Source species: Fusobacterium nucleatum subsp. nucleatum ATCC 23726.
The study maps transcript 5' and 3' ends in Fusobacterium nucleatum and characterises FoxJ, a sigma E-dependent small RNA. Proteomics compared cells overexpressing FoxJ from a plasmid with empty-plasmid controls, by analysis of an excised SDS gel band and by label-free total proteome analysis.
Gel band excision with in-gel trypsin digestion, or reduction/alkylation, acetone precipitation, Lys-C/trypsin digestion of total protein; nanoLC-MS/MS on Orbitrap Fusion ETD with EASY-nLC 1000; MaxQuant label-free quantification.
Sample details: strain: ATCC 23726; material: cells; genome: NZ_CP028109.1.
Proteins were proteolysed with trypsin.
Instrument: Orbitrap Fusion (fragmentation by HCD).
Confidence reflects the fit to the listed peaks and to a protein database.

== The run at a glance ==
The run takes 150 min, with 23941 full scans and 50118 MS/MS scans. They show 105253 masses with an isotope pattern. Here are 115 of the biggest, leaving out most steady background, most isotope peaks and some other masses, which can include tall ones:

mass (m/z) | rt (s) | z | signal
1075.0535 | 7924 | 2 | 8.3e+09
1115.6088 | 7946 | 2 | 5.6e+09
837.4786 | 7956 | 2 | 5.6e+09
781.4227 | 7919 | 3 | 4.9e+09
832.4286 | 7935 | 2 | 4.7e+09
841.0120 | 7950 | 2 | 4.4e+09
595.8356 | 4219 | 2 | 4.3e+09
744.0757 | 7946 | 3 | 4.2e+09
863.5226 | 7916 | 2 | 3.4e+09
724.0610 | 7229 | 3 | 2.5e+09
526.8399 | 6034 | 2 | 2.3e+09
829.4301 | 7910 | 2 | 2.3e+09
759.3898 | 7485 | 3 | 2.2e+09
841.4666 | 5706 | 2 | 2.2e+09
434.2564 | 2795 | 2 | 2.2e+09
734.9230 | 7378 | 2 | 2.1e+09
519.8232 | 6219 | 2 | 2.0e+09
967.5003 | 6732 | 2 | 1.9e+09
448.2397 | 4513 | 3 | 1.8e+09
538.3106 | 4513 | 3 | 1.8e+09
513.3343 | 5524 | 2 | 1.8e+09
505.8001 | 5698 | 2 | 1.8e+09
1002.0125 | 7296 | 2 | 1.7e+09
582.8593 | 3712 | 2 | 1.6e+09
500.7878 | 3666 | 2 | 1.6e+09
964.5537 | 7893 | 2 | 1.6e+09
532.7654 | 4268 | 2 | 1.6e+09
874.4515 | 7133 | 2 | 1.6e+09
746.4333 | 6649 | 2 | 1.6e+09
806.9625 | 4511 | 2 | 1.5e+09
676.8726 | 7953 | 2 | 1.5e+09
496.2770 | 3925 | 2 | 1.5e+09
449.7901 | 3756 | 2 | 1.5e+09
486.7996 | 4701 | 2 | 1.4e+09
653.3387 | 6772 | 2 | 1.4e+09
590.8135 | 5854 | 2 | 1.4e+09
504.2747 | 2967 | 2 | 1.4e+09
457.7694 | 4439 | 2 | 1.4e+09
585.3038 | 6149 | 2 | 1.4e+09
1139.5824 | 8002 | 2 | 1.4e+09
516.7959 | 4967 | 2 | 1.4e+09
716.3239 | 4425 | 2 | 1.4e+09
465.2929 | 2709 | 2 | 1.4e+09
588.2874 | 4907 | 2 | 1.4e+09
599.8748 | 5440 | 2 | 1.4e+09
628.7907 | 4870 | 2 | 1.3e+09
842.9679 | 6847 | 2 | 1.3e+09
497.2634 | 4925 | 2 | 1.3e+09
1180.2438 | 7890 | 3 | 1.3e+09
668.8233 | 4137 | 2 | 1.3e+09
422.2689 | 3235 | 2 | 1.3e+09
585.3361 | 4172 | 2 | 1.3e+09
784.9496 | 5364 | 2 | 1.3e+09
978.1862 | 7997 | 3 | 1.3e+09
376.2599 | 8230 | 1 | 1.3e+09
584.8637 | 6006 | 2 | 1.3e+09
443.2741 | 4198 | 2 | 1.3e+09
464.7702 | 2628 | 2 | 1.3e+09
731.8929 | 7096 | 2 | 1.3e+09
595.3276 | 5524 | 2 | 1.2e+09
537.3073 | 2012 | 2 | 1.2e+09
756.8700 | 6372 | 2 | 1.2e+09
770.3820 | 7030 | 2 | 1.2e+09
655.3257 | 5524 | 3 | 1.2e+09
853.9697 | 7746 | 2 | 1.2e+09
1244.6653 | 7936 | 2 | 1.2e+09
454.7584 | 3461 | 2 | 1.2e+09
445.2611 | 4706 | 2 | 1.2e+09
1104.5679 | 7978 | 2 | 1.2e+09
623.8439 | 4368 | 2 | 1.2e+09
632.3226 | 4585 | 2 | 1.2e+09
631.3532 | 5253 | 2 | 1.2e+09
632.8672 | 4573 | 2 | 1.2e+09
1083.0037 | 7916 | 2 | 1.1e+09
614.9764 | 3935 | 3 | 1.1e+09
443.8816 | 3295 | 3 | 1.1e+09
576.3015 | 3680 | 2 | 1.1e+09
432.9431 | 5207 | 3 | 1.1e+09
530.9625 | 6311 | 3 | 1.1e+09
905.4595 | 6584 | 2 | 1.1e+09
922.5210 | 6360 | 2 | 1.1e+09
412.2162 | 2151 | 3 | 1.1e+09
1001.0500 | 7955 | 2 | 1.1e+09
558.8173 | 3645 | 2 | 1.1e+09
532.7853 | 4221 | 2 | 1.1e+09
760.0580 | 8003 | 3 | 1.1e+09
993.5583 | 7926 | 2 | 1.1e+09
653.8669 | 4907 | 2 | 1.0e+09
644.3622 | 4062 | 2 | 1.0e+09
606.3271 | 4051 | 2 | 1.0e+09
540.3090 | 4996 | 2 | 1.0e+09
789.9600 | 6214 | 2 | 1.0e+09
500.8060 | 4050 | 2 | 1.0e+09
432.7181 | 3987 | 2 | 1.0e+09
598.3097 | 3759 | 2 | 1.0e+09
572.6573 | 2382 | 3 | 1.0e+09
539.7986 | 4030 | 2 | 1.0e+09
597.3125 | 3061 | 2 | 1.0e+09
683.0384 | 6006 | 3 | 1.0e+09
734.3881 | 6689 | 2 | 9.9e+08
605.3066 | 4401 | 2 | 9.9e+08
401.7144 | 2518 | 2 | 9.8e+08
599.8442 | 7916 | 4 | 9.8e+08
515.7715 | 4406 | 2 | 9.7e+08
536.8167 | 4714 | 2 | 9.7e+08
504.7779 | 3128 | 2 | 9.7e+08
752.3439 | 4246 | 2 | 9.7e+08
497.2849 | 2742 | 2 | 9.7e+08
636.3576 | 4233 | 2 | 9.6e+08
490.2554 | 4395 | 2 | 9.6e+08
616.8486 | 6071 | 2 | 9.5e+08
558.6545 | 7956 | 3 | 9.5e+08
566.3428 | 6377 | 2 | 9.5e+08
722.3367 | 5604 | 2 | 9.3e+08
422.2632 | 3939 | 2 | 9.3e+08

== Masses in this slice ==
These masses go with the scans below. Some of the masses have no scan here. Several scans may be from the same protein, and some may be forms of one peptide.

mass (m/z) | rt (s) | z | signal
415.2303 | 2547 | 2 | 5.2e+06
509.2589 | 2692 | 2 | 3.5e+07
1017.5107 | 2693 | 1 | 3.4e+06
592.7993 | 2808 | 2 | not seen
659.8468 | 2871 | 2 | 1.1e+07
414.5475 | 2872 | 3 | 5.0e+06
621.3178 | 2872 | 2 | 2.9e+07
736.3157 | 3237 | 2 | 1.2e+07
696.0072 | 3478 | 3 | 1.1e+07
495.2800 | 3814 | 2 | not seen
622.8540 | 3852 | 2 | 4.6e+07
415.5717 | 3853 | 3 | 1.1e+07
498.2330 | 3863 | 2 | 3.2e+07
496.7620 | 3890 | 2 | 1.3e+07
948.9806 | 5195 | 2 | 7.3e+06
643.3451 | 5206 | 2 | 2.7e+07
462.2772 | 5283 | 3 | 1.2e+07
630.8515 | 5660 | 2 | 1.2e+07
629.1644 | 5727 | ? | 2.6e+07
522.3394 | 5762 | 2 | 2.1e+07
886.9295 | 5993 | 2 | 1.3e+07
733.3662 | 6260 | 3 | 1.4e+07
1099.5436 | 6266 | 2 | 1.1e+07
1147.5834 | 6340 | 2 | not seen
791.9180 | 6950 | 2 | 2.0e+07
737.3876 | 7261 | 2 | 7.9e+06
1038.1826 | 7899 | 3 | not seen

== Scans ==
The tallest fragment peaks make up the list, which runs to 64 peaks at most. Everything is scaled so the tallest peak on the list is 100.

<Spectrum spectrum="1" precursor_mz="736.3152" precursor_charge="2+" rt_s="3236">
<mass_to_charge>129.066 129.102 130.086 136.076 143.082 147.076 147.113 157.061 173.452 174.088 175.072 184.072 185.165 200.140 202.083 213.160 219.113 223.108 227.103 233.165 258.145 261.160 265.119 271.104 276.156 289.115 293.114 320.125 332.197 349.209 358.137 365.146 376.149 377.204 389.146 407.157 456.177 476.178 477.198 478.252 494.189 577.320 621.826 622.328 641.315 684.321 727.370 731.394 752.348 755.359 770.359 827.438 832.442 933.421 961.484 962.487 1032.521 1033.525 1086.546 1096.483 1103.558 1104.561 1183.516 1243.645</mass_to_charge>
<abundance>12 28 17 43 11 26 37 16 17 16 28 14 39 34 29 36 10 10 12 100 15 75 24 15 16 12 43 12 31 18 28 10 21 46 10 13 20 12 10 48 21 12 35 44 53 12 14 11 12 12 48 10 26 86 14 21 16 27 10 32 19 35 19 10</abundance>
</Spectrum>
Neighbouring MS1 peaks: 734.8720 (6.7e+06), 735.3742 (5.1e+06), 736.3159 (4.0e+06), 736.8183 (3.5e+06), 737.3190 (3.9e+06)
Peaks accounted for:
- 147.11: y1 +K
- 276.16: y2 +E
- 377.20: y3 +T
- 478.25: y4 +T
- 641.32: y5 +Y
- 770.36: y6 +E
- 933.42: y7 +Y
- 1096.48: y8 +Y
- 1183.52: y9 +S
- 175.07: b2 +SS
- 289.12: b3 +N
- 376.15: b4 +S
- 129.10: y1-H2O
- 130.09: y1-NH3
- 258.15: y2-H2O
- 752.35: y6-H2O
- 157.06: b2-H2O
- 271.10: b3-H2O
- 358.14: b4-H2O
- 147.08: a2
- 365.15: int NSY
- 456.18: int YYE
- 136.08: imm. Y
Candidate sequences:
* SSNSYYEYTTEK (secure)

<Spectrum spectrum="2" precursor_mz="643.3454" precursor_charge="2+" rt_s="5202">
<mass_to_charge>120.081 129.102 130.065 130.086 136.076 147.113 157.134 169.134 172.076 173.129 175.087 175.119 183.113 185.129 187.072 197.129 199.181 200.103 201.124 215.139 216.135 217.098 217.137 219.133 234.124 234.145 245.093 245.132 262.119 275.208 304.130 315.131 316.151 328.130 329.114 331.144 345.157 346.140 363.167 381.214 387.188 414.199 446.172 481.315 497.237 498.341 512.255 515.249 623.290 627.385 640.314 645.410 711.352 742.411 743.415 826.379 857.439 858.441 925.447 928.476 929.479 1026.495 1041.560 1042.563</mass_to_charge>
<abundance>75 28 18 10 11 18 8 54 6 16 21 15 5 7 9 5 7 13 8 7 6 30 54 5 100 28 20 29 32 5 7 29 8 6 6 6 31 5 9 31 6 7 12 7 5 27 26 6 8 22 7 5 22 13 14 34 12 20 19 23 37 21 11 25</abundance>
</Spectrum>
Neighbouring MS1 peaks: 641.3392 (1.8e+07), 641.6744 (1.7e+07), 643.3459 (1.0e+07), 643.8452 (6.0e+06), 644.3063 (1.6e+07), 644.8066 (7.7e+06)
Peaks accounted for:
- 175.12: y1 +R
- 498.34: y4 +PLI
- 627.39: y5 +E
- 742.41: y6 +D
- 857.44: y7 +D
- 928.48: y8 +A
- 1041.56: y9 +I
- 245.13: b2 +LM
- 481.32: y4-NH3
- 217.14: a2
Candidate sequences:
* LMIADDEPLIR (secure)

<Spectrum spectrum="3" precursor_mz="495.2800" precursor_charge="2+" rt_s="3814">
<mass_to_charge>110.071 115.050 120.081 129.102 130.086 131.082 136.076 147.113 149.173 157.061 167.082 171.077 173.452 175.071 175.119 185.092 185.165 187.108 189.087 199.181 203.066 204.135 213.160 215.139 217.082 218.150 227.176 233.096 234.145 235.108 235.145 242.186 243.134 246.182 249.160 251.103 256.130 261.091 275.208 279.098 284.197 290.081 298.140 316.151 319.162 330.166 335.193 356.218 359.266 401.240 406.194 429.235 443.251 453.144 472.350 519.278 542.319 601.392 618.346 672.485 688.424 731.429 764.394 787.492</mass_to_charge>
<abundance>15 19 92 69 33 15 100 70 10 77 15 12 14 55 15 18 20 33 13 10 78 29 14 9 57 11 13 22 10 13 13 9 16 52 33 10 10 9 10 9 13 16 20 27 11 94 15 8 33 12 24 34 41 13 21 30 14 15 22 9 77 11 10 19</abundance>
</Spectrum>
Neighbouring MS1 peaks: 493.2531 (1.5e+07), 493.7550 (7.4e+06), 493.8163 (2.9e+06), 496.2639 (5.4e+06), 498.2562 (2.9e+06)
Peaks accounted for:
- 147.11: y1 +K
- 246.18: y2 +V
- 359.27: y3 +I
- 472.35: y4 +I
- 601.39: y5 +E
- 688.42: y6 +S
- 787.49: y7 +V
- 203.07: b2 +SD
- 129.10: y1-H2O
- 130.09: y1-NH3
- 443.25: y8-NH3++
- 175.07: a2
- 298.14: int VSE-H2O
- 316.15: int VSE
- 330.17: int SEI
- 356.22: int EII
- 429.24: int VSEI
Candidate sequences:
* SDVSEIIVK (secure)

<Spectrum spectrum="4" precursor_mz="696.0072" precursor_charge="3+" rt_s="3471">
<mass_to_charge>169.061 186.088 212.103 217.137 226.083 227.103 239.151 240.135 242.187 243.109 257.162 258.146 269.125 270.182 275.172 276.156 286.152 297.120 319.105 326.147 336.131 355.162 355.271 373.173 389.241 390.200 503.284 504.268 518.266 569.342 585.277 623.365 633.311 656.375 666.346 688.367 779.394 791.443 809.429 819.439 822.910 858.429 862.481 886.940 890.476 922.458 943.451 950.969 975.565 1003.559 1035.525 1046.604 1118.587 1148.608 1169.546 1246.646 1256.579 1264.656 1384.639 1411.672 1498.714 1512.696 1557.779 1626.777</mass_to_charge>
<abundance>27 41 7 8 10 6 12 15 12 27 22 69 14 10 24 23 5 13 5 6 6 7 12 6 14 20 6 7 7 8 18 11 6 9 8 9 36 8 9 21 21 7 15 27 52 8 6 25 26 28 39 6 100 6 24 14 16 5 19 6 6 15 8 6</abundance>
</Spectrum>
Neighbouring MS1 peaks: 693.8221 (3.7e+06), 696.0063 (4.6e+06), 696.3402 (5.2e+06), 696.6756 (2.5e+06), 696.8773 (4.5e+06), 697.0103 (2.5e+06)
Peaks accounted for:
- 276.16: y2 +EK
- 389.24: y3 +I
- 504.27: y4 +D
- 633.31: y5 +E
- 666.35: y12++
- 1557.78: y14 +PE
- 779.39: y14++
- 822.91: y15++ +S
- 858.43: y16++ +A
- 886.94: y17++ +G
- 922.46: y18++ +A
- 950.97: y19++ +G
- 186.09: b2 +GQ
- 243.11: b3 +G
- 258.15: y2-H2O
- 169.06: b2-NH3
- 226.08: b3-NH3
- 297.12: b4-NH3
Candidate sequences:
* GQGAGASPETGRLAAEEDIEK (secure)
Probably co-isolated: LKLPEGEPITHR [z=2] - b2 242.19, b3 355.27, y5 623.37, y7 809.43, y9 1035.53, y10 1148.61

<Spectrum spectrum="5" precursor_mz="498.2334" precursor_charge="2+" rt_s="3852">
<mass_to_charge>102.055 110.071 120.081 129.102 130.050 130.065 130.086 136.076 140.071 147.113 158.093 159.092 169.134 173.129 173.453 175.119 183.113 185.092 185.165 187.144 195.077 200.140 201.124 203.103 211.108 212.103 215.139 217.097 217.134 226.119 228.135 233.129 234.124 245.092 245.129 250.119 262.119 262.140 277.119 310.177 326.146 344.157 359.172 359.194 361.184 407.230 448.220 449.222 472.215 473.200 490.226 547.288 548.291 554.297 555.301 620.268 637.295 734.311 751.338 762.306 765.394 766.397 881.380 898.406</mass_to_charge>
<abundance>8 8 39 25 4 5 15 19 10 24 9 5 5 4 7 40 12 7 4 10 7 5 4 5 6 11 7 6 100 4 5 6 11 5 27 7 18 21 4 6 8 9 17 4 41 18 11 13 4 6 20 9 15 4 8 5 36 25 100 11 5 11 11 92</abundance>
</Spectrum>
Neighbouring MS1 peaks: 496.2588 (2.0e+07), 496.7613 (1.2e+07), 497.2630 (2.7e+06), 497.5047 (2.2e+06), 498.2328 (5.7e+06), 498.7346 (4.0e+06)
Peaks accounted for:
- 175.12: y1 +R
- 361.18: y3 +GE
- 490.23: y4 +E
- 637.30: y5 +F
- 751.34: y6 +N
- 898.41: y7 +F
- 245.13: b2 +PF
- 359.17: b3 +N
- 158.09: y1-NH3
- 344.16: y3-NH3
- 472.22: y4-H2O
- 473.20: y4-NH3
- 620.27: y5-NH3
- 734.31: y6-NH3
- 881.38: y7-NH3
- 217.13: a2
- 234.12: int FN-CO
- 262.12: int FN
- 277.12: int FE
- 102.06: imm. E
- 120.08: imm. F
Candidate sequences:
* PFNFEGER (secure)

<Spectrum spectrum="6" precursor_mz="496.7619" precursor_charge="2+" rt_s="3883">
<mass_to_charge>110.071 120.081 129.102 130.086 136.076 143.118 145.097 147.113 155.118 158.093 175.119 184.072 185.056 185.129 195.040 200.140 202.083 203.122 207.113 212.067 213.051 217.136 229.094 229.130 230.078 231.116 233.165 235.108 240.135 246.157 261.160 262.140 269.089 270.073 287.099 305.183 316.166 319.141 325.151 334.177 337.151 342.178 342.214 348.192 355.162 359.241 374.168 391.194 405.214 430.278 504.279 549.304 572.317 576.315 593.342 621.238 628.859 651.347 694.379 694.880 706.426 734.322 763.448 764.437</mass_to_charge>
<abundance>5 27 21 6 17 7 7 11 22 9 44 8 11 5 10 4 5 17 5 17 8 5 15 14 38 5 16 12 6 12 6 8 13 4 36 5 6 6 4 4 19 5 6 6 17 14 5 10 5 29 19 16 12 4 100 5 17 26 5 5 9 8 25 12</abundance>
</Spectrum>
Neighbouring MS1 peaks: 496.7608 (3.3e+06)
Peaks accounted for:
- 175.12: y1 +R
- 246.16: y2 +A
- 359.24: y3 +I
- 430.28: y4 +A
- 593.34: y5 +Y
- 706.43: y6 +I
- 763.45: y7 +G
- 230.08: b2 +DN
- 287.10: b3 +G
- 158.09: y1-NH3
- 229.13: y2-NH3
- 342.21: y3-NH3
- 576.32: y5-NH3
- 212.07: b2-H2O
- 213.05: b2-NH3
- 269.09: b3-H2O
- 270.07: b3-NH3
- 202.08: a2
- 185.13: int AI
- 207.11: int YA-CO
- 235.11: int YA
- 334.18: int GIY
- 348.19: int IYA
- 405.21: int GIYA
- 136.08: imm. Y
Candidate sequences:
* DNGIYAIAR (secure)

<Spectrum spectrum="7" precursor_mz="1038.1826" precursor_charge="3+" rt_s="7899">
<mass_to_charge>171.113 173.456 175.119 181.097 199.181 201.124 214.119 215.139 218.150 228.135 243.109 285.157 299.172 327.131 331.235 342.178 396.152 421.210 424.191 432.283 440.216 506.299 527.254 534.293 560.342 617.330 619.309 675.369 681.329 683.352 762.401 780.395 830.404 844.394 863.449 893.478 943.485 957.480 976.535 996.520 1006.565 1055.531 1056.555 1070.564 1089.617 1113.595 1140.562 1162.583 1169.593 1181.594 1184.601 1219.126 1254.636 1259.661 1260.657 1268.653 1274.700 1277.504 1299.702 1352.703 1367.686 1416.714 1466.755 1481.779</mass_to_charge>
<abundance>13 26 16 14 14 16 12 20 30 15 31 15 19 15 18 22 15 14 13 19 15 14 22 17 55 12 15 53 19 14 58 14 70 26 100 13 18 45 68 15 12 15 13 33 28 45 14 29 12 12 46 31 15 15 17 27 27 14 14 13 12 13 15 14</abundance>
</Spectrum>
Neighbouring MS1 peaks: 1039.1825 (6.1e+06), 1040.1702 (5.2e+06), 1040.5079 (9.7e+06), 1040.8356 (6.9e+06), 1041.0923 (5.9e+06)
Peaks accounted for:
- 619.31: y6
- 1181.59: b14
- 1162.58: y11-H2O
- 957.48: y18-H2O++
Candidate sequences:
* VIGVGGGGGNAINDMLYSGVTGVEYIAANTDK (uncertain)

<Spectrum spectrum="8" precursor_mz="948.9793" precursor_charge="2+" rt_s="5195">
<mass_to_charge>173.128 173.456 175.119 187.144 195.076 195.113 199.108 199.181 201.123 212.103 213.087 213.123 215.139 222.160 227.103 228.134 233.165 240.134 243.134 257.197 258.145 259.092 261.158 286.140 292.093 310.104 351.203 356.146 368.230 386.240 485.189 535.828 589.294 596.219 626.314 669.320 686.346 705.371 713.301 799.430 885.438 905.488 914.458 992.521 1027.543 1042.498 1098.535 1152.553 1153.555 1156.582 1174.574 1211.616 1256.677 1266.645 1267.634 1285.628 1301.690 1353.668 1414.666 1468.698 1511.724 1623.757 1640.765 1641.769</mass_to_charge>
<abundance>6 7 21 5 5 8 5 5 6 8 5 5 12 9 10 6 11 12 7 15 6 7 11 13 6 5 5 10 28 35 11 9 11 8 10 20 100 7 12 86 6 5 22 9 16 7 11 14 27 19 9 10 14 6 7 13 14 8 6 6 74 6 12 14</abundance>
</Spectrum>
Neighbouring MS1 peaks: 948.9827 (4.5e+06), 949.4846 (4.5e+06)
Peaks accounted for:
- 175.12: y1 +R
- 589.29: y4 +PWM
- 686.35: y5 +P
- 799.43: y6 +I
- 914.46: y7 +D
- 1027.54: y8 +I
- 1156.58: y9 +E
- 1285.63: y10 +E
- 1414.67: y11 +E
- 1511.72: y12 +P
- 1640.77: y13 +E
- 257.20: b2 +KK
- 386.24: b3 +E
- 1098.54: b9
- 1211.62: b10 +I
- 669.32: y5-NH3
- 368.23: b3-H2O
- 195.11: int PP
- 199.11: int EP-CO
- 215.14: int EI-CO
- 227.10: int EP
- 240.13: int KE-H2O
- 243.13: int EI
- 258.15: int KE
- 259.09: int EE
- 356.15: int EPE
- 485.19: int EPEE
- 713.30: int PEEEID
- 1641.77: y13 isotope
Candidate sequences:
* KKEPEEEIDIPPWMR (secure)
Probably co-isolated: NPDTDSIC(cam)SSITMANLR [z=2] - b2 212.10, y6 705.37, y8 905.49, y9 992.52, y10 1152.55

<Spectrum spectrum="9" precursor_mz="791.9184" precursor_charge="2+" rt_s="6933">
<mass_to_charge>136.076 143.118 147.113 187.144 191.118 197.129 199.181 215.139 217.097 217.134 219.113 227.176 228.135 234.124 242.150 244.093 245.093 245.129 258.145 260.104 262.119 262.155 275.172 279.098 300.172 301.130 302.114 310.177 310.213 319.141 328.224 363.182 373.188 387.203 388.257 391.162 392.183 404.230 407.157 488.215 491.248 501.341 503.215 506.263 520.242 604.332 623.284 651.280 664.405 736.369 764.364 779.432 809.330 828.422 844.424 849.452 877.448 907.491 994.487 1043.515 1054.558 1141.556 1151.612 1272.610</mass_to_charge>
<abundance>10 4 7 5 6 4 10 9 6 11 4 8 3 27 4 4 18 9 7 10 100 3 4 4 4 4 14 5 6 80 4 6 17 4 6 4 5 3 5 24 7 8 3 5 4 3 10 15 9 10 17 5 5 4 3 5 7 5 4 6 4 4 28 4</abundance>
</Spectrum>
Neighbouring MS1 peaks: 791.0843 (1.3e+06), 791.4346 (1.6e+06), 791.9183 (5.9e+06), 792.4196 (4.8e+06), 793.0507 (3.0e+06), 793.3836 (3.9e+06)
Peaks accounted for:
- 147.11: y1 +K
- 275.17: y2 +Q
- 388.26: y3 +L
- 501.34: y4 +L
- 664.41: y5 +Y
- 779.43: y6 +D
- 907.49: y7 +Q
- 1054.56: y8 +F
- 1151.61: y9 +P
- 262.12: b2 +NF
- 319.14: b3 +G
- 258.15: y2-NH3
- 245.09: b2-NH3
- 301.13: b3-H2O
- 302.11: b3-NH3
- 234.12: a2
- 217.13: int PF-CO
- 242.15: int LQ
- 244.09: int QD
- 245.13: int PF
- 279.10: int DY
- 373.19: int PFQ
- 391.16: int FQD
- 392.18: int DYL
- 407.16: int QDY
- 488.22: int PFQD
- 520.24: int QDYL
- 651.28: int PFQDY
- 764.36: int PFQDYL
- 136.08: imm. Y
Candidate sequences:
* NFGIPFQDYLLQK (secure)
Probably co-isolated: ILTLFFNEIGTEGK [z=2] - b2 227.18, b3 328.22, y5 491.25, y6 604.33, y9 994.49, y10 1141.56

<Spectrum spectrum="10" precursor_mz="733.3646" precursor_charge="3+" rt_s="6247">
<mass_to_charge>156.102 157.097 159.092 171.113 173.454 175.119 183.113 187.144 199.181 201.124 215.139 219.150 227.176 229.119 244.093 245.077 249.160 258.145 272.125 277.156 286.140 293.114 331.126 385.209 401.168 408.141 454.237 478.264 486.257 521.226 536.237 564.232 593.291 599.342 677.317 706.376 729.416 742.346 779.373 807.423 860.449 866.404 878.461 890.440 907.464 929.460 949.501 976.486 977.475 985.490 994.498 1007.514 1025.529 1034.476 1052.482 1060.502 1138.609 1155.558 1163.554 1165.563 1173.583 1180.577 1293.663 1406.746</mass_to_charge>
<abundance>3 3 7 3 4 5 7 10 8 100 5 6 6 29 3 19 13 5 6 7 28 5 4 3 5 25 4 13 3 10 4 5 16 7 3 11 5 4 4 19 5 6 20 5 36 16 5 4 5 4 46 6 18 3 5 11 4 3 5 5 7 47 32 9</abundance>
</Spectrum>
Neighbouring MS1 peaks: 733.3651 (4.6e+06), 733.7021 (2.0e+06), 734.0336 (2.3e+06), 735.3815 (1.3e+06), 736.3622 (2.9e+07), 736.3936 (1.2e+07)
Peaks accounted for:
- 907.46: y7
- 454.24: y7++
- 994.50: y8 +S
- 1180.58: y9 +W
- 1293.66: y10 +L
- 1406.75: y11 +I
- 985.49: y16++
- 229.12: b2 +DL
- 286.14: b3 +G
- 385.21: b4 +V
- 890.44: y7-NH3
- 976.49: y8-H2O
- 977.48: y8-NH3
- 1163.55: y9-NH3
- 201.12: a2
- 258.15: a3
- 157.10: int GV
- 171.11: int LG
- 199.18: int IL-CO
- 227.18: int IL
- 245.08: int DE
- 249.16: int YI-CO
- 272.13: int GVD
- 277.16: int YI
- 293.11: int EY
- 401.17: int GVDE
- 408.14: int DEY
- 521.23: int DEYI
- 159.09: imm. W
Candidate sequences:
* DLGVDEYILWSPTNRYEK (probable)
Probably co-isolated: KEEVLSQDMLFATLDTTTR [z=3] - y1 175.12, y4 478.26, b4 486.26, y5 593.29, b5 599.34, y6 706.38, y7 807.42, y8 878.46, b8 929.46, y9 1025.53, b9 1060.50, y10 1138.61, b10 1173.58

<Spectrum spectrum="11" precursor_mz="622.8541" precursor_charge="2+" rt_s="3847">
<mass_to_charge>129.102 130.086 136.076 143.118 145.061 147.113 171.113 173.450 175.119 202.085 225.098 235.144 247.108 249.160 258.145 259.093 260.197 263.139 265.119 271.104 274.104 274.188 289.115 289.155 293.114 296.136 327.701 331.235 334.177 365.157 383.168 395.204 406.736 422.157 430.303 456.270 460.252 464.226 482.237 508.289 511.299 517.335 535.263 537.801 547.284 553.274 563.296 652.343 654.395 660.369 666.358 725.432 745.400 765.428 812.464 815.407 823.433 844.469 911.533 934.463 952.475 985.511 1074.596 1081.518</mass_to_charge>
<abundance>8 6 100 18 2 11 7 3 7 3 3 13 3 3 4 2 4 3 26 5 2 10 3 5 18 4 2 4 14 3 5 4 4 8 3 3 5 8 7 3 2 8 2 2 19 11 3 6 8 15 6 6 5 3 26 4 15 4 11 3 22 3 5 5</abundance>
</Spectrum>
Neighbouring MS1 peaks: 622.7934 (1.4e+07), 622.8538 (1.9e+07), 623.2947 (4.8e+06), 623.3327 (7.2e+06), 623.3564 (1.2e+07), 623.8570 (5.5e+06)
Peaks accounted for:
- 147.11: y1 +K
- 260.20: y2 +L
- 331.24: y3 +A
- 430.30: y4 +V
- 517.34: y5 +S
- 654.40: y6 +H
- 327.70: y6++
- 725.43: y7 +A
- 812.46: y8 +S
- 406.74: y8++
- 911.53: y9 +V
- 456.27: y9++
- 1074.60: y10 +Y
- 537.80: y10++
- 171.11: b2 +GL
- 334.18: b3 +Y
- 815.41: b8
- 985.51: b10 +VA
- 129.10: y1-H2O
- 130.09: y1-NH3
- 143.12: a2
- 225.10: int HS
- 235.14: int YV-CO
- 258.15: int VSA
- 263.14: int YV
- 296.14: int SAH
- 383.17: int SAHS
- 395.20: int VSAH
- 136.08: imm. Y
Candidate sequences:
* GLYVSAHSVALK (secure)
Probably co-isolated: YEEYLSGEVR [z=2] - y1 175.12, y2 274.19, b2 293.11, b3 422.16, y4 460.25, y5 547.28, y6 660.37, y7 823.43, y8 952.48, y9 1081.52

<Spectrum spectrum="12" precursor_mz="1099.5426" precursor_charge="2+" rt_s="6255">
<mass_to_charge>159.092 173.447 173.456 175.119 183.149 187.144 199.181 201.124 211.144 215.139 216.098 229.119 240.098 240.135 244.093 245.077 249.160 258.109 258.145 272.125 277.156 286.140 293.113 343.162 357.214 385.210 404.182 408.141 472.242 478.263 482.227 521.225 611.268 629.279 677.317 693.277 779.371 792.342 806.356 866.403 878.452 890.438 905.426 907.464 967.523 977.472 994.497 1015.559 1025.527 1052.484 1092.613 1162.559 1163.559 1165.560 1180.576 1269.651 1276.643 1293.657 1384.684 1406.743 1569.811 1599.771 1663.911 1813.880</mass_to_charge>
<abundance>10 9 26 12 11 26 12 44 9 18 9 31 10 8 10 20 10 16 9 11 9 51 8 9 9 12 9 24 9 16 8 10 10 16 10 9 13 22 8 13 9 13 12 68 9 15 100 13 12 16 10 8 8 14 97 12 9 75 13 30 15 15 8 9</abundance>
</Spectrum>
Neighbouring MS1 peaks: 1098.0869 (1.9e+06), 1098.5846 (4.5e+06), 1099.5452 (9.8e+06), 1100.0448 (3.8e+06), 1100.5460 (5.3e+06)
The same neutral mass as scan 10, in a different charge state and at about the same time. Shared peaks include scan 10's b2, b3, b4, y7, y8, y9, y10 and y11.
Peaks accounted for:
- 907.46: y7
- 994.50: y8 +S
- 1180.58: y9 +W
- 1293.66: y10 +L
- 1406.74: y11 +I
- 1569.81: y12 +Y
- 1813.88: y14 +DE
- 229.12: b2 +DL
- 286.14: b3 +G
- 385.21: b4 +V
- 629.28: b6 +DE
- 792.34: b7 +Y
- 905.43: b8 +I
- 890.44: y7-NH3
- 977.47: y8-NH3
- 1162.56: y9-H2O
- 1163.56: y9-NH3
- 1276.64: y10-NH3
- 482.23: b5-H2O
- 611.27: b6-H2O
- 201.12: a2
- 258.15: a3
- 357.21: a4
- 216.10: int TN
- 245.08: int DE
- 249.16: int YI-CO
- 272.13: int GVD
- 277.16: int YI
- 293.11: int EY
- 408.14: int DEY
- 521.23: int DEYI
- 159.09: imm. W
Candidate sequences:
* DLGVDEYILWSPTNRYEK (secure)

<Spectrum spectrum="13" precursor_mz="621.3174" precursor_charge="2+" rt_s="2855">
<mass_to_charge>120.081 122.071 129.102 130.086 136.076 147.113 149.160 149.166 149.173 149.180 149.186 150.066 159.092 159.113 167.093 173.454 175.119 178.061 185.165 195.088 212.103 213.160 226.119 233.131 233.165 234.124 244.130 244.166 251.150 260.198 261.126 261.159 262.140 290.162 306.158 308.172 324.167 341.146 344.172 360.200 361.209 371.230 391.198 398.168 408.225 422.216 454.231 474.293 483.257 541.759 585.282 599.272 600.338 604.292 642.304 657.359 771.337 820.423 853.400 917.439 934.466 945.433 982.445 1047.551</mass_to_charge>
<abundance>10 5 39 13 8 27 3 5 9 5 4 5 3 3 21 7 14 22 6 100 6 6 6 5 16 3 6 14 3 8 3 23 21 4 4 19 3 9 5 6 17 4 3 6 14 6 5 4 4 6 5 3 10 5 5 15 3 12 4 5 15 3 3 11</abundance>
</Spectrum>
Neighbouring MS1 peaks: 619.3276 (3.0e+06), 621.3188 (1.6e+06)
Peaks accounted for:
- 147.11: y1 +K
- 260.20: y2 +I
- 600.34: y5 +PNE
- 657.36: y6 +G
- 820.42: y7 +Y
- 934.47: y8 +N
- 1047.55: y9 +I
- 195.09: b2 +GH
- 308.17: b3 +I
- 422.22: b4 +N
- 585.28: b5 +Y
- 642.30: b6 +G
- 853.40: b8 +PN
- 982.45: b9 +E
- 129.10: y1-H2O
- 130.09: y1-NH3
- 371.23: y3-H2O
- 917.44: y8-NH3
- 290.16: b3-H2O
- 167.09: a2
- 212.10: int PN
- 251.15: int HI
- 341.15: int PNE
- 391.20: int INY
- 398.17: int GPNE
- 454.23: int PNEI
- 136.08: imm. Y
Candidate sequences:
* GHINYGPNEIK (secure)

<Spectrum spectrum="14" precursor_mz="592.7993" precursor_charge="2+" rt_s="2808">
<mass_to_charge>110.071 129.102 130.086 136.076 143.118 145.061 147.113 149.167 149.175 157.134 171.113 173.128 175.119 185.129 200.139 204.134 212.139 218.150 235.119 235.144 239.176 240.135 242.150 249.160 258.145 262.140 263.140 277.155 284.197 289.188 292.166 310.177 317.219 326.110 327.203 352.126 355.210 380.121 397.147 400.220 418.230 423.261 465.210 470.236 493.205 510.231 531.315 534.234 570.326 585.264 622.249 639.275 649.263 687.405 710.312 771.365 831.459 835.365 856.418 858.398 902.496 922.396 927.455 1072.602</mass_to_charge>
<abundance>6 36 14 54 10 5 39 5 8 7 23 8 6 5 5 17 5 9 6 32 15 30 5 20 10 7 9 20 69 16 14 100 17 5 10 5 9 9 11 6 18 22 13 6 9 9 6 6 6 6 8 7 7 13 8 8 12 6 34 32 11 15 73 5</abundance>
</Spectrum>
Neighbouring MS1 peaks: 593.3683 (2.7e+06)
Peaks accounted for:
- 147.11: y1 +K
- 218.15: y2 +A
- 289.19: y3 +A
- 418.23: y4 +E
- 531.32: y5 +I
- 856.42: y9
- 927.46: y10 +A
- 145.06: b2 +GS
- 258.15: b3 +I
- 129.10: y1-H2O
- 130.09: y1-NH3
- 200.14: y2-H2O
- 400.22: y4-H2O
- 240.14: b3-H2O
- 465.21: b6-H2O
- 326.11: int N(-nh3)GGN
Candidate sequences:
* GSIAN(-nh3)GGNIEAAK (uncertain)
* GSIANGGN(-nh3)IEAAK (outside chance)
The peaks do not settle the modification site.

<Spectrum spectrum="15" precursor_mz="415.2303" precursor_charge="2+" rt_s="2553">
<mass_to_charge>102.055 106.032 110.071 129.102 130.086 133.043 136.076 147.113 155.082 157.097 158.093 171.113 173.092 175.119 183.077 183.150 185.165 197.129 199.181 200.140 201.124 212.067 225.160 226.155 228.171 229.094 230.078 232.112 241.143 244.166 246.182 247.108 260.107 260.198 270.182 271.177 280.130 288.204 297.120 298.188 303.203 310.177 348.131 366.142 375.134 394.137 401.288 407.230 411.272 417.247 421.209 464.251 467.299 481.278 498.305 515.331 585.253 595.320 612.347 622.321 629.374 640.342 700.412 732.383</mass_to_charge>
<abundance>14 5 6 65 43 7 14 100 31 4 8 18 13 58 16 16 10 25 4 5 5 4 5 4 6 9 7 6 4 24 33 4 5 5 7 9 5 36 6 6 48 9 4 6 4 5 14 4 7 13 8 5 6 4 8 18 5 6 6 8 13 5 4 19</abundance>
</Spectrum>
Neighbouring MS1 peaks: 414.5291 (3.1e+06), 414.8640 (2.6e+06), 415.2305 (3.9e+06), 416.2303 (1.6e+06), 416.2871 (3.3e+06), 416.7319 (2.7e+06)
Peaks accounted for:
- 175.12: y1 +R
- 288.20: y2 +L
- 401.29: y3 +I
- 515.33: y4 +N
- 629.37: y5 +N
- 700.41: y6 +A
- 158.09: y1-NH3
- 271.18: y2-NH3
- 498.31: y4-NH3
- 612.35: y5-NH3
- 183.08: b2-H2O
- 297.12: b3-H2O
- 102.06: a1
- 173.09: a2
Candidate sequences:
* EANNILR (secure)

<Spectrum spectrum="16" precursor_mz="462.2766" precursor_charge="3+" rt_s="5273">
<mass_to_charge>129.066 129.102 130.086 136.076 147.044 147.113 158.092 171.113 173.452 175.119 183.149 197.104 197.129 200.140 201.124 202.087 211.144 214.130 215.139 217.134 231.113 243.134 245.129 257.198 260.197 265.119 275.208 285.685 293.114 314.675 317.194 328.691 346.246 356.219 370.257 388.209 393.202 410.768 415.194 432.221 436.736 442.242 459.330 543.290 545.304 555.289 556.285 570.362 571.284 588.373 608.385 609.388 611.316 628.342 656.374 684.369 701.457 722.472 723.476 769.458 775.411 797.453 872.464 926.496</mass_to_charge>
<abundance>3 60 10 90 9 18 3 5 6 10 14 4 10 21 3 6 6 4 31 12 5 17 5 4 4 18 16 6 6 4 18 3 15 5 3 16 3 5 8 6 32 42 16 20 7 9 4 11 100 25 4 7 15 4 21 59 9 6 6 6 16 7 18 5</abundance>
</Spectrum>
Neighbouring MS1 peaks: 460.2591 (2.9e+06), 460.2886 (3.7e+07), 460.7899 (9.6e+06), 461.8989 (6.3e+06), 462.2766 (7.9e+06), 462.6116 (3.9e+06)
Peaks accounted for:
- 147.11: y1 +K
- 275.21: y2 +K
- 346.25: y3 +A
- 459.33: y4 +L
- 588.37: y5 +E
- 701.46: y6 +I
- 214.13: b2 +GR
- 442.24: b4 +LD
- 571.28: b5 +E
- 684.37: b6 +L
- 797.45: b7 +I
- 926.50: b8 +E
- 129.10: y1-H2O
- 130.09: y1-NH3
- 257.20: y2-H2O
- 570.36: y5-H2O
- 285.69: y5-H2O++
- 197.10: b2-NH3
- 543.29: a5
- 656.37: a6
- 769.46: a7
- 356.22: int ELI
Candidate sequences:
* GRLDELIELAKK (secure)

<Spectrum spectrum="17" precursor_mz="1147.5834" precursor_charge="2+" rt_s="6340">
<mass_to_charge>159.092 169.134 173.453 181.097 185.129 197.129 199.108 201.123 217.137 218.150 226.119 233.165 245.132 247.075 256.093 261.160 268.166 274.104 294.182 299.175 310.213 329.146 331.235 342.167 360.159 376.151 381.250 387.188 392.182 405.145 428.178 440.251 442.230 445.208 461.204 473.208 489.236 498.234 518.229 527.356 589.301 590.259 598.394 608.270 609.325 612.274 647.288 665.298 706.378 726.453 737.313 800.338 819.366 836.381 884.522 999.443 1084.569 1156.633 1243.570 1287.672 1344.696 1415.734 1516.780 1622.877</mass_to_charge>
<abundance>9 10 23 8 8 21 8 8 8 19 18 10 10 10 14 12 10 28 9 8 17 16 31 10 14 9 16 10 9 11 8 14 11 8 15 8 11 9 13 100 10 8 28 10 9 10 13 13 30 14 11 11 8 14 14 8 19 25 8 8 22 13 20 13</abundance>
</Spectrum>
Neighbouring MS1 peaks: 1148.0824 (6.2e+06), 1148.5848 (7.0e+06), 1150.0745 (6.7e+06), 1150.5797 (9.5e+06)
Peaks accounted for:
- 218.15: y2 +AK
- 331.24: y3 +I
- 527.36: y5 +PV
- 598.39: y6 +A
- 726.45: y8 +GA
- 884.52: y10 +GT
- 1156.63: y14
- 1287.67: y15 +M
- 1344.70: y16 +G
- 1415.73: y17 +A
- 1516.78: y18 +T
- 274.10: b3 +GTD
- 405.15: b4 +M
- 518.23: b5 +L
- 665.30: b6 +F
- 201.12: y2-NH3
- 256.09: b3-H2O
- 647.29: b6-H2O
- 169.13: int PV-CO
- 185.13: int IA
- 197.13: int PV
- 217.14: int ML-CO
- 233.17: int LF-CO
- 245.13: int ML
- 247.08: int DM
- 261.16: int LF
- 268.17: int APV
- 310.21: int PVI
- 360.16: int DML
- 381.25: int APVI
- 461.20: int TDML
Candidate sequences:
* GTDMLFITAGMGGGTGTGAAPVIAK (secure)

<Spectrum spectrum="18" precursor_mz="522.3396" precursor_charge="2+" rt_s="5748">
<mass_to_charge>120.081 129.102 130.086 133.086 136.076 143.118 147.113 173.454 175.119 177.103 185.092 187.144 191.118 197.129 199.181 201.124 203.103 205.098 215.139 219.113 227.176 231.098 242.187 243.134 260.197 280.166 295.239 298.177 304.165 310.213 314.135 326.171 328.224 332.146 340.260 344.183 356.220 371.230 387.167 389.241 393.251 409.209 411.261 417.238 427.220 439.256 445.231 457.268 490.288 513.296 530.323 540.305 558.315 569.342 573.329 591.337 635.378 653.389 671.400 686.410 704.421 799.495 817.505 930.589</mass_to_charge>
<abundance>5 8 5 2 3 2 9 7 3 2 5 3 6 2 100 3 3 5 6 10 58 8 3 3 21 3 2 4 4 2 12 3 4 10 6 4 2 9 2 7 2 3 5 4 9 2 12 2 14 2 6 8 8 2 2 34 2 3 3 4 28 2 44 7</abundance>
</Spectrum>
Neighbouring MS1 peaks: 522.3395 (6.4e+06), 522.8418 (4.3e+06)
Peaks accounted for:
- 147.11: y1 +K
- 260.20: y2 +L
- 389.24: y3 +E
- 490.29: y4 +T
- 591.34: y5 +T
- 704.42: y6 +L
- 817.51: y7 +L
- 930.59: y8 +L
- 227.18: b2 +LL
- 340.26: b3 +L
- 129.10: y1-H2O
- 130.09: y1-NH3
- 242.19: y2-H2O
- 371.23: y3-H2O
- 573.33: y5-H2O
- 686.41: y6-H2O
- 799.50: y7-H2O
- 199.18: a2
- 185.09: int TT-H2O
- 187.14: int LT-CO
- 197.13: int LT-H2O
- 203.10: int TT
- 215.14: int LT
- 231.10: int TE
- 243.13: int EL
- 310.21: int LLT-H2O
- 314.14: int TTE-H2O
- 326.17: int TEL-H2O
- 328.22: int LLT
- 332.15: int TTE
- 344.18: int TEL
- 445.23: int LTTE
Candidate sequences:
* LLLLTTELK (secure)

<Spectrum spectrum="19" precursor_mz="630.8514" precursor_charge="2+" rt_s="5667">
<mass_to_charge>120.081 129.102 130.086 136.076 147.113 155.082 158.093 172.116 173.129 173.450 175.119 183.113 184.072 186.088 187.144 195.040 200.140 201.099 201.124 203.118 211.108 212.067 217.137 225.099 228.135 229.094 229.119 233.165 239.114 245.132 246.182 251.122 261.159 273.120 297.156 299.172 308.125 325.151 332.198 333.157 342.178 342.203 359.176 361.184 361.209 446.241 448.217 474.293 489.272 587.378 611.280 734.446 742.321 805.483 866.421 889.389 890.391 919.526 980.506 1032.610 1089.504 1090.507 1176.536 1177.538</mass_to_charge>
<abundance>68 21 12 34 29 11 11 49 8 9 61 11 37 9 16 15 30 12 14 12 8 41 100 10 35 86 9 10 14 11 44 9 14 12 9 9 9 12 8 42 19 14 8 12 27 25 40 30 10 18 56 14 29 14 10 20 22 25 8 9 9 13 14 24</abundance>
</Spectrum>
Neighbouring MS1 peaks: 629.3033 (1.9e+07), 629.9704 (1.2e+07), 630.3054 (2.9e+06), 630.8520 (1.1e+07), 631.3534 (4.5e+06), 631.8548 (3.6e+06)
Peaks accounted for:
- 147.11: y1 +K
- 246.18: y2 +V
- 361.21: y3 +D
- 474.29: y4 +I
- 587.38: y5 +I
- 734.45: y6 +F
- 805.48: y7 +A
- 919.53: y8 +N
- 1032.61: y9 +I
- 229.09: b2 +NN
- 342.18: b3 +I
- 129.10: y1-H2O
- 130.09: y1-NH3
- 212.07: b2-NH3
- 325.15: b3-NH3
- 201.10: a2
- 299.17: int INA
- 332.20: int AFI
- 333.16: int NAF
- 342.20: int IID
- 446.24: int INAF
- 489.27: int FIID
- 120.08: imm. F
Candidate sequences:
* NNINAFIIDVK (uncertain)
* NNLNAFIIDVK (uncertain)
Mass alone cannot separate the I and L versions.
Probably co-isolated: MINLTHSSIFMYSADR [z=3] - y1 175.12, b2 245.13, b3 359.18, y3 361.18, y4 448.22, y5 611.28, y6 742.32, y7 889.39, y9 1089.50, y10 1176.54

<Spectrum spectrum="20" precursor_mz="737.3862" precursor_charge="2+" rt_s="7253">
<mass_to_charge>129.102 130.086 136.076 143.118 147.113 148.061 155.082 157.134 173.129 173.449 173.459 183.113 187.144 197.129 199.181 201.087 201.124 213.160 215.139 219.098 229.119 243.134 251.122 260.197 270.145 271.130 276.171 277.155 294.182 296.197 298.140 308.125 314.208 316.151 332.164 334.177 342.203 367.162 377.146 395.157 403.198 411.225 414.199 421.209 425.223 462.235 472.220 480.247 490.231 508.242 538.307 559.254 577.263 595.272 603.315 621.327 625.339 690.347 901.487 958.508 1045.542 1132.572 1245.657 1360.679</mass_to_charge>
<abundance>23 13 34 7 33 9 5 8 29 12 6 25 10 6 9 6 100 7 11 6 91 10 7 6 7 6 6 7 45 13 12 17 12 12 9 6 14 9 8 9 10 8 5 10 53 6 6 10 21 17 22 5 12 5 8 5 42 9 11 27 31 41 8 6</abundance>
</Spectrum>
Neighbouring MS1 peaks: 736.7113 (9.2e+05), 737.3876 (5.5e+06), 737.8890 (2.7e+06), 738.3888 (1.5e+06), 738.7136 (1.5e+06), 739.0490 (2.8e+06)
Peaks accounted for:
- 147.11: y1 +K
- 294.18: y2 +F
- 425.22: y3 +M
- 538.31: y4 +I
- 625.34: y5 +S
- 901.49: y7 +YL
- 958.51: y8 +G
- 1045.54: y9 +S
- 1132.57: y10 +S
- 1245.66: y11 +L
- 1360.68: y12 +D
- 229.12: b2 +LD
- 342.20: b3 +L
- 129.10: y1-H2O
- 130.09: y1-NH3
- 276.17: y2-H2O
- 277.16: y2-NH3
- 411.23: b4-H2O
- 201.12: a2
- 314.21: a3
- 298.14: int DLS-H2O
- 308.13: int SGY
- 316.15: int DLS
- 332.16: int SIM
- 334.18: int GYL
- 395.16: int SSGY
- 421.21: int SGYL
- 136.08: imm. Y
Candidate sequences:
* LDLSSGYLSIMFK (secure)

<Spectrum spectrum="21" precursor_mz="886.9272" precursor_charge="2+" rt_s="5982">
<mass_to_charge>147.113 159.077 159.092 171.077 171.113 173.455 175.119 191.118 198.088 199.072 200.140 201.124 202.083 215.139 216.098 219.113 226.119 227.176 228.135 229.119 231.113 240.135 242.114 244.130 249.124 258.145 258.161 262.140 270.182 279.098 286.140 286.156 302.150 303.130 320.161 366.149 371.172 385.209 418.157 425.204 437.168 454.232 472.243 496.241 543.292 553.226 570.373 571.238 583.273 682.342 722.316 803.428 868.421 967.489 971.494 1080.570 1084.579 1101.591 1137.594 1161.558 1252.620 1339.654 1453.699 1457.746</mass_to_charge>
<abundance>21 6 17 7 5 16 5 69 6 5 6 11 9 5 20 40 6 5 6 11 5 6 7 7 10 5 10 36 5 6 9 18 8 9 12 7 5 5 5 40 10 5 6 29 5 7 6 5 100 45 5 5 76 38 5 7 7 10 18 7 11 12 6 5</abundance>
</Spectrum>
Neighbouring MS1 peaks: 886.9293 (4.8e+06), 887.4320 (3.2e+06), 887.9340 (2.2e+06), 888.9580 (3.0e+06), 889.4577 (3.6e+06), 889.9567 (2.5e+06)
Peaks accounted for:
- 147.11: y1 +K
- 262.14: y2 +D
- 425.20: y3 +Y
- 496.24: y4 +A
- 583.27: y5 +S
- 682.34: y6 +V
- 868.42: y7 +W
- 967.49: y8 +V
- 1080.57: y9 +L
- 1137.59: y10 +G
- 1252.62: y11 +D
- 1339.65: y12 +S
- 1453.70: y13 +N
- 219.11: b2 +AF
- 320.16: b3 +T
- 244.13: y2-H2O
- 302.15: b3-H2O
- 191.12: a2
- 159.08: int SA
- 171.11: int GL
- 198.09: int TN-H2O
- 202.08: int NS
- 216.10: int TN
- 231.11: int FT-H2O
- 240.14: int VSA-H2O
- 249.12: int FT
- 258.15: int VSA
- 258.16: int VW-CO
- 270.18: int GLV
- 279.10: int YD
- 286.14: int DGL
- 286.16: int VW
- 303.13: int TNS
- 385.21: int DGLV
- 418.16: int TNSD
- 437.17: int SAYD
- 159.09: imm. W
Candidate sequences:
* AFTNSDGLVWVSAYDK (secure)

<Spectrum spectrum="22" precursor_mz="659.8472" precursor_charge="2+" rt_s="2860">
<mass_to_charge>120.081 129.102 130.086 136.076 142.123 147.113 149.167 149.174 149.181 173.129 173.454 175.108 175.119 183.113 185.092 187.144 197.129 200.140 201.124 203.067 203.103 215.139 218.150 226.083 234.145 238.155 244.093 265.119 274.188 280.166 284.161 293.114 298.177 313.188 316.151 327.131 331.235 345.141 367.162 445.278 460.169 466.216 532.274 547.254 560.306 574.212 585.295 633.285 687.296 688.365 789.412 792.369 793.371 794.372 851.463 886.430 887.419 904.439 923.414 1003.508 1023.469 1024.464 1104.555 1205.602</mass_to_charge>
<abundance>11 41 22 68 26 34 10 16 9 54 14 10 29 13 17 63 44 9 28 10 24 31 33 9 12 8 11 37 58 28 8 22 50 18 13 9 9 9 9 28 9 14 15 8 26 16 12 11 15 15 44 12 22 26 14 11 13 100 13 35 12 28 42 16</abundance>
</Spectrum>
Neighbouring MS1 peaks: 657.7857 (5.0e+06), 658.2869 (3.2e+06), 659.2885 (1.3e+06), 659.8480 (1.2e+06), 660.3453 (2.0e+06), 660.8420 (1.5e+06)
Peaks accounted for:
- 147.11: y1 +K
- 218.15: y2 +A
- 331.24: y3 +I
- 445.28: y4 +N
- 560.31: y5 +D
- 688.37: y6 +Q
- 789.41: y7 +T
- 904.44: y8 +D
- 1003.51: y9 +V
- 1104.56: y10 +T
- 1205.60: y11 +T
- 215.14: b2 +IT
- 129.10: y1-H2O
- 130.09: y1-NH3
- 200.14: y2-H2O
- 201.12: y2-NH3
- 886.43: y8-H2O
- 887.42: y8-NH3
- 197.13: b2-H2O
- 298.18: b3-H2O
- 187.14: a2
- 175.11: int TT-CO
- 185.09: int TT-H2O
- 203.10: int TT
- 244.09: int QD
- 316.15: int TVD
- 327.13: int DTQ-H2O
- 345.14: int DTQ
- 460.17: int DTQD
Candidate sequences:
* ITTVDTQDNIAK (secure)

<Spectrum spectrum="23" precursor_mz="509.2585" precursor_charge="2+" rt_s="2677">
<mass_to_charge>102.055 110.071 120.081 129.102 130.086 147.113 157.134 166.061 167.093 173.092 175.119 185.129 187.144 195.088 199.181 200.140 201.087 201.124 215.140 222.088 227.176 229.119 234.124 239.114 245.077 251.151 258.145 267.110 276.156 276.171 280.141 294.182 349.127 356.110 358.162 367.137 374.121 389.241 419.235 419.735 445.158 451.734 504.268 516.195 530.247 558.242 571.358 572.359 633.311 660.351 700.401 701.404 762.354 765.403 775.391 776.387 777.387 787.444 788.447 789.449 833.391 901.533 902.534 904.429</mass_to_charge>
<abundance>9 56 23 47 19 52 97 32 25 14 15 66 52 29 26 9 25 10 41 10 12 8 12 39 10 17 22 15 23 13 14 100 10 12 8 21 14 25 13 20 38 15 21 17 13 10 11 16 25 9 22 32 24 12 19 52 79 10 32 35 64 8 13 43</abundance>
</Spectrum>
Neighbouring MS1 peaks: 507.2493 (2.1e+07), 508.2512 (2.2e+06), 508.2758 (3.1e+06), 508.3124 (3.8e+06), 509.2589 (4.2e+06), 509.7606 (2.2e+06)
Against scan 4, this peptide measures about 1068.50 Da lighter. Recurring here: that scan's y2, y3, y4 and y5.
Peaks accounted for:
- 147.11: y1 +K
- 276.16: y2 +E
- 389.24: y3 +I
- 504.27: y4 +D
- 633.31: y5 +E
- 762.35: y6 +E
- 833.39: y7 +A
- 904.43: y8 +A
- 185.13: b2 +LA
- 129.10: y1-H2O
- 130.09: y1-NH3
- 258.15: y2-H2O
- 157.13: a2
- 356.11: int EED-H2O
- 358.16: int EDI
- 374.12: int EED
- 445.16: int AEED
- 102.06: imm. E
Candidate sequences:
* LAAEEDIEK (secure)

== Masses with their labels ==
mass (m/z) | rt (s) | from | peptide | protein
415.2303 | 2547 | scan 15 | EANNILR | ftsZ
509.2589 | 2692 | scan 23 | LAAEEDIEK | ftsZ
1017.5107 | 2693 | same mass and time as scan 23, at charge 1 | LAAEEDIEK | ftsZ
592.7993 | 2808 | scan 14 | GSIAN(-nh3)GGNIEAAK (only a guess) | rplR, if the peptide is right
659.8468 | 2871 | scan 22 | ITTVDTQDNIAK | Response regulator receiver domain protein (D5RC38)
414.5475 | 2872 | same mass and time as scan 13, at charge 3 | GHINYGPNEIK | DUF4015 domain-containing protein (D5RD90)
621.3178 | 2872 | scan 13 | GHINYGPNEIK | DUF4015 domain-containing protein (D5RD90)
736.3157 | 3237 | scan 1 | SSNSYYEYTTEK | DUF4015 domain-containing protein (D5RD90)
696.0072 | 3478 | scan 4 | GQGAGASPETGRLAAEEDIEK | ftsZ
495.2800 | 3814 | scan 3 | SDVSEIIVK | Response regulator receiver domain protein (D5RC38)
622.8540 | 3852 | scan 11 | GLYVSAHSVALK | DUF4015 domain-containing protein (D5RD90)
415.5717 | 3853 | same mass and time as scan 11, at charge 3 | GLYVSAHSVALK | DUF4015 domain-containing protein (D5RD90)
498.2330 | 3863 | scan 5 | PFNFEGER | ftsZ
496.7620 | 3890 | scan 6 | DNGIYAIAR | DUF4015 domain-containing protein (D5RD90)
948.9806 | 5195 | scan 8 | KKEPEEEIDIPPWMR | ftsZ
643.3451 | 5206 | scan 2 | LMIADDEPLIR | Response regulator receiver domain protein (D5RC38)
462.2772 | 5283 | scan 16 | GRLDELIELAKK | DUF4015 domain-containing protein (D5RD90)
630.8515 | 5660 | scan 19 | NNINAFIIDVK (I or L uncertain) | DUF4015 domain-containing protein (D5RD90)
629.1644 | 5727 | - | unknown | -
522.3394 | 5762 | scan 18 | LLLLTTELK | Response regulator receiver domain protein (D5RC38)
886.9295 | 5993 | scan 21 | AFTNSDGLVWVSAYDK | DUF4015 domain-containing protein (D5RD90)
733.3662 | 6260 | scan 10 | DLGVDEYILWSPTNRYEK | DUF4015 domain-containing protein (D5RD90)
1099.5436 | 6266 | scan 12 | DLGVDEYILWSPTNRYEK | DUF4015 domain-containing protein (D5RD90)
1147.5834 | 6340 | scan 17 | GTDMLFITAGMGGGTGTGAAPVIAK | ftsZ
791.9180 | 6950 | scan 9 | NFGIPFQDYLLQK | Response regulator receiver domain protein (D5RC38)
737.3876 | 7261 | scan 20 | LDLSSGYLSIMFK | Response regulator receiver domain protein (D5RC38)
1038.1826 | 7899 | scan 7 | VIGVGGGGGNAINDMLYSGVTGVEYIAANTDK (uncertain) | ftsZ, if the peptide is right

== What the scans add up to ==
- Scans 1, 6, 10, 11, 12, 13, 16, 19 and 21: 8 peptides of DUF4015 domain-containing protein (HMPREF0397_1175, D5RD90). These scans cover residues 30-41, 145-179, 218-226, 252-267, 431-441 and 449-466 of its 468 residues.
- Scans 2, 3, 9, 18, 20 and 22: 6 peptides of Response regulator receiver domain protein (HMPREF0397_0773, D5RC38). These scans cover residues 4-14, 110-118, 139-150, 179-191, 193-205 and 212-220 of its 261 residues.
- Scans 4, 5, 8, 15, 17 and 23: 6 peptides of Cell division protein FtsZ (ftsZ, D5RBA6). These scans cover residues 65-85, 92-116, 132-139, 182-188 and 342-356 of its 360 residues. Scan 7 may belong here too.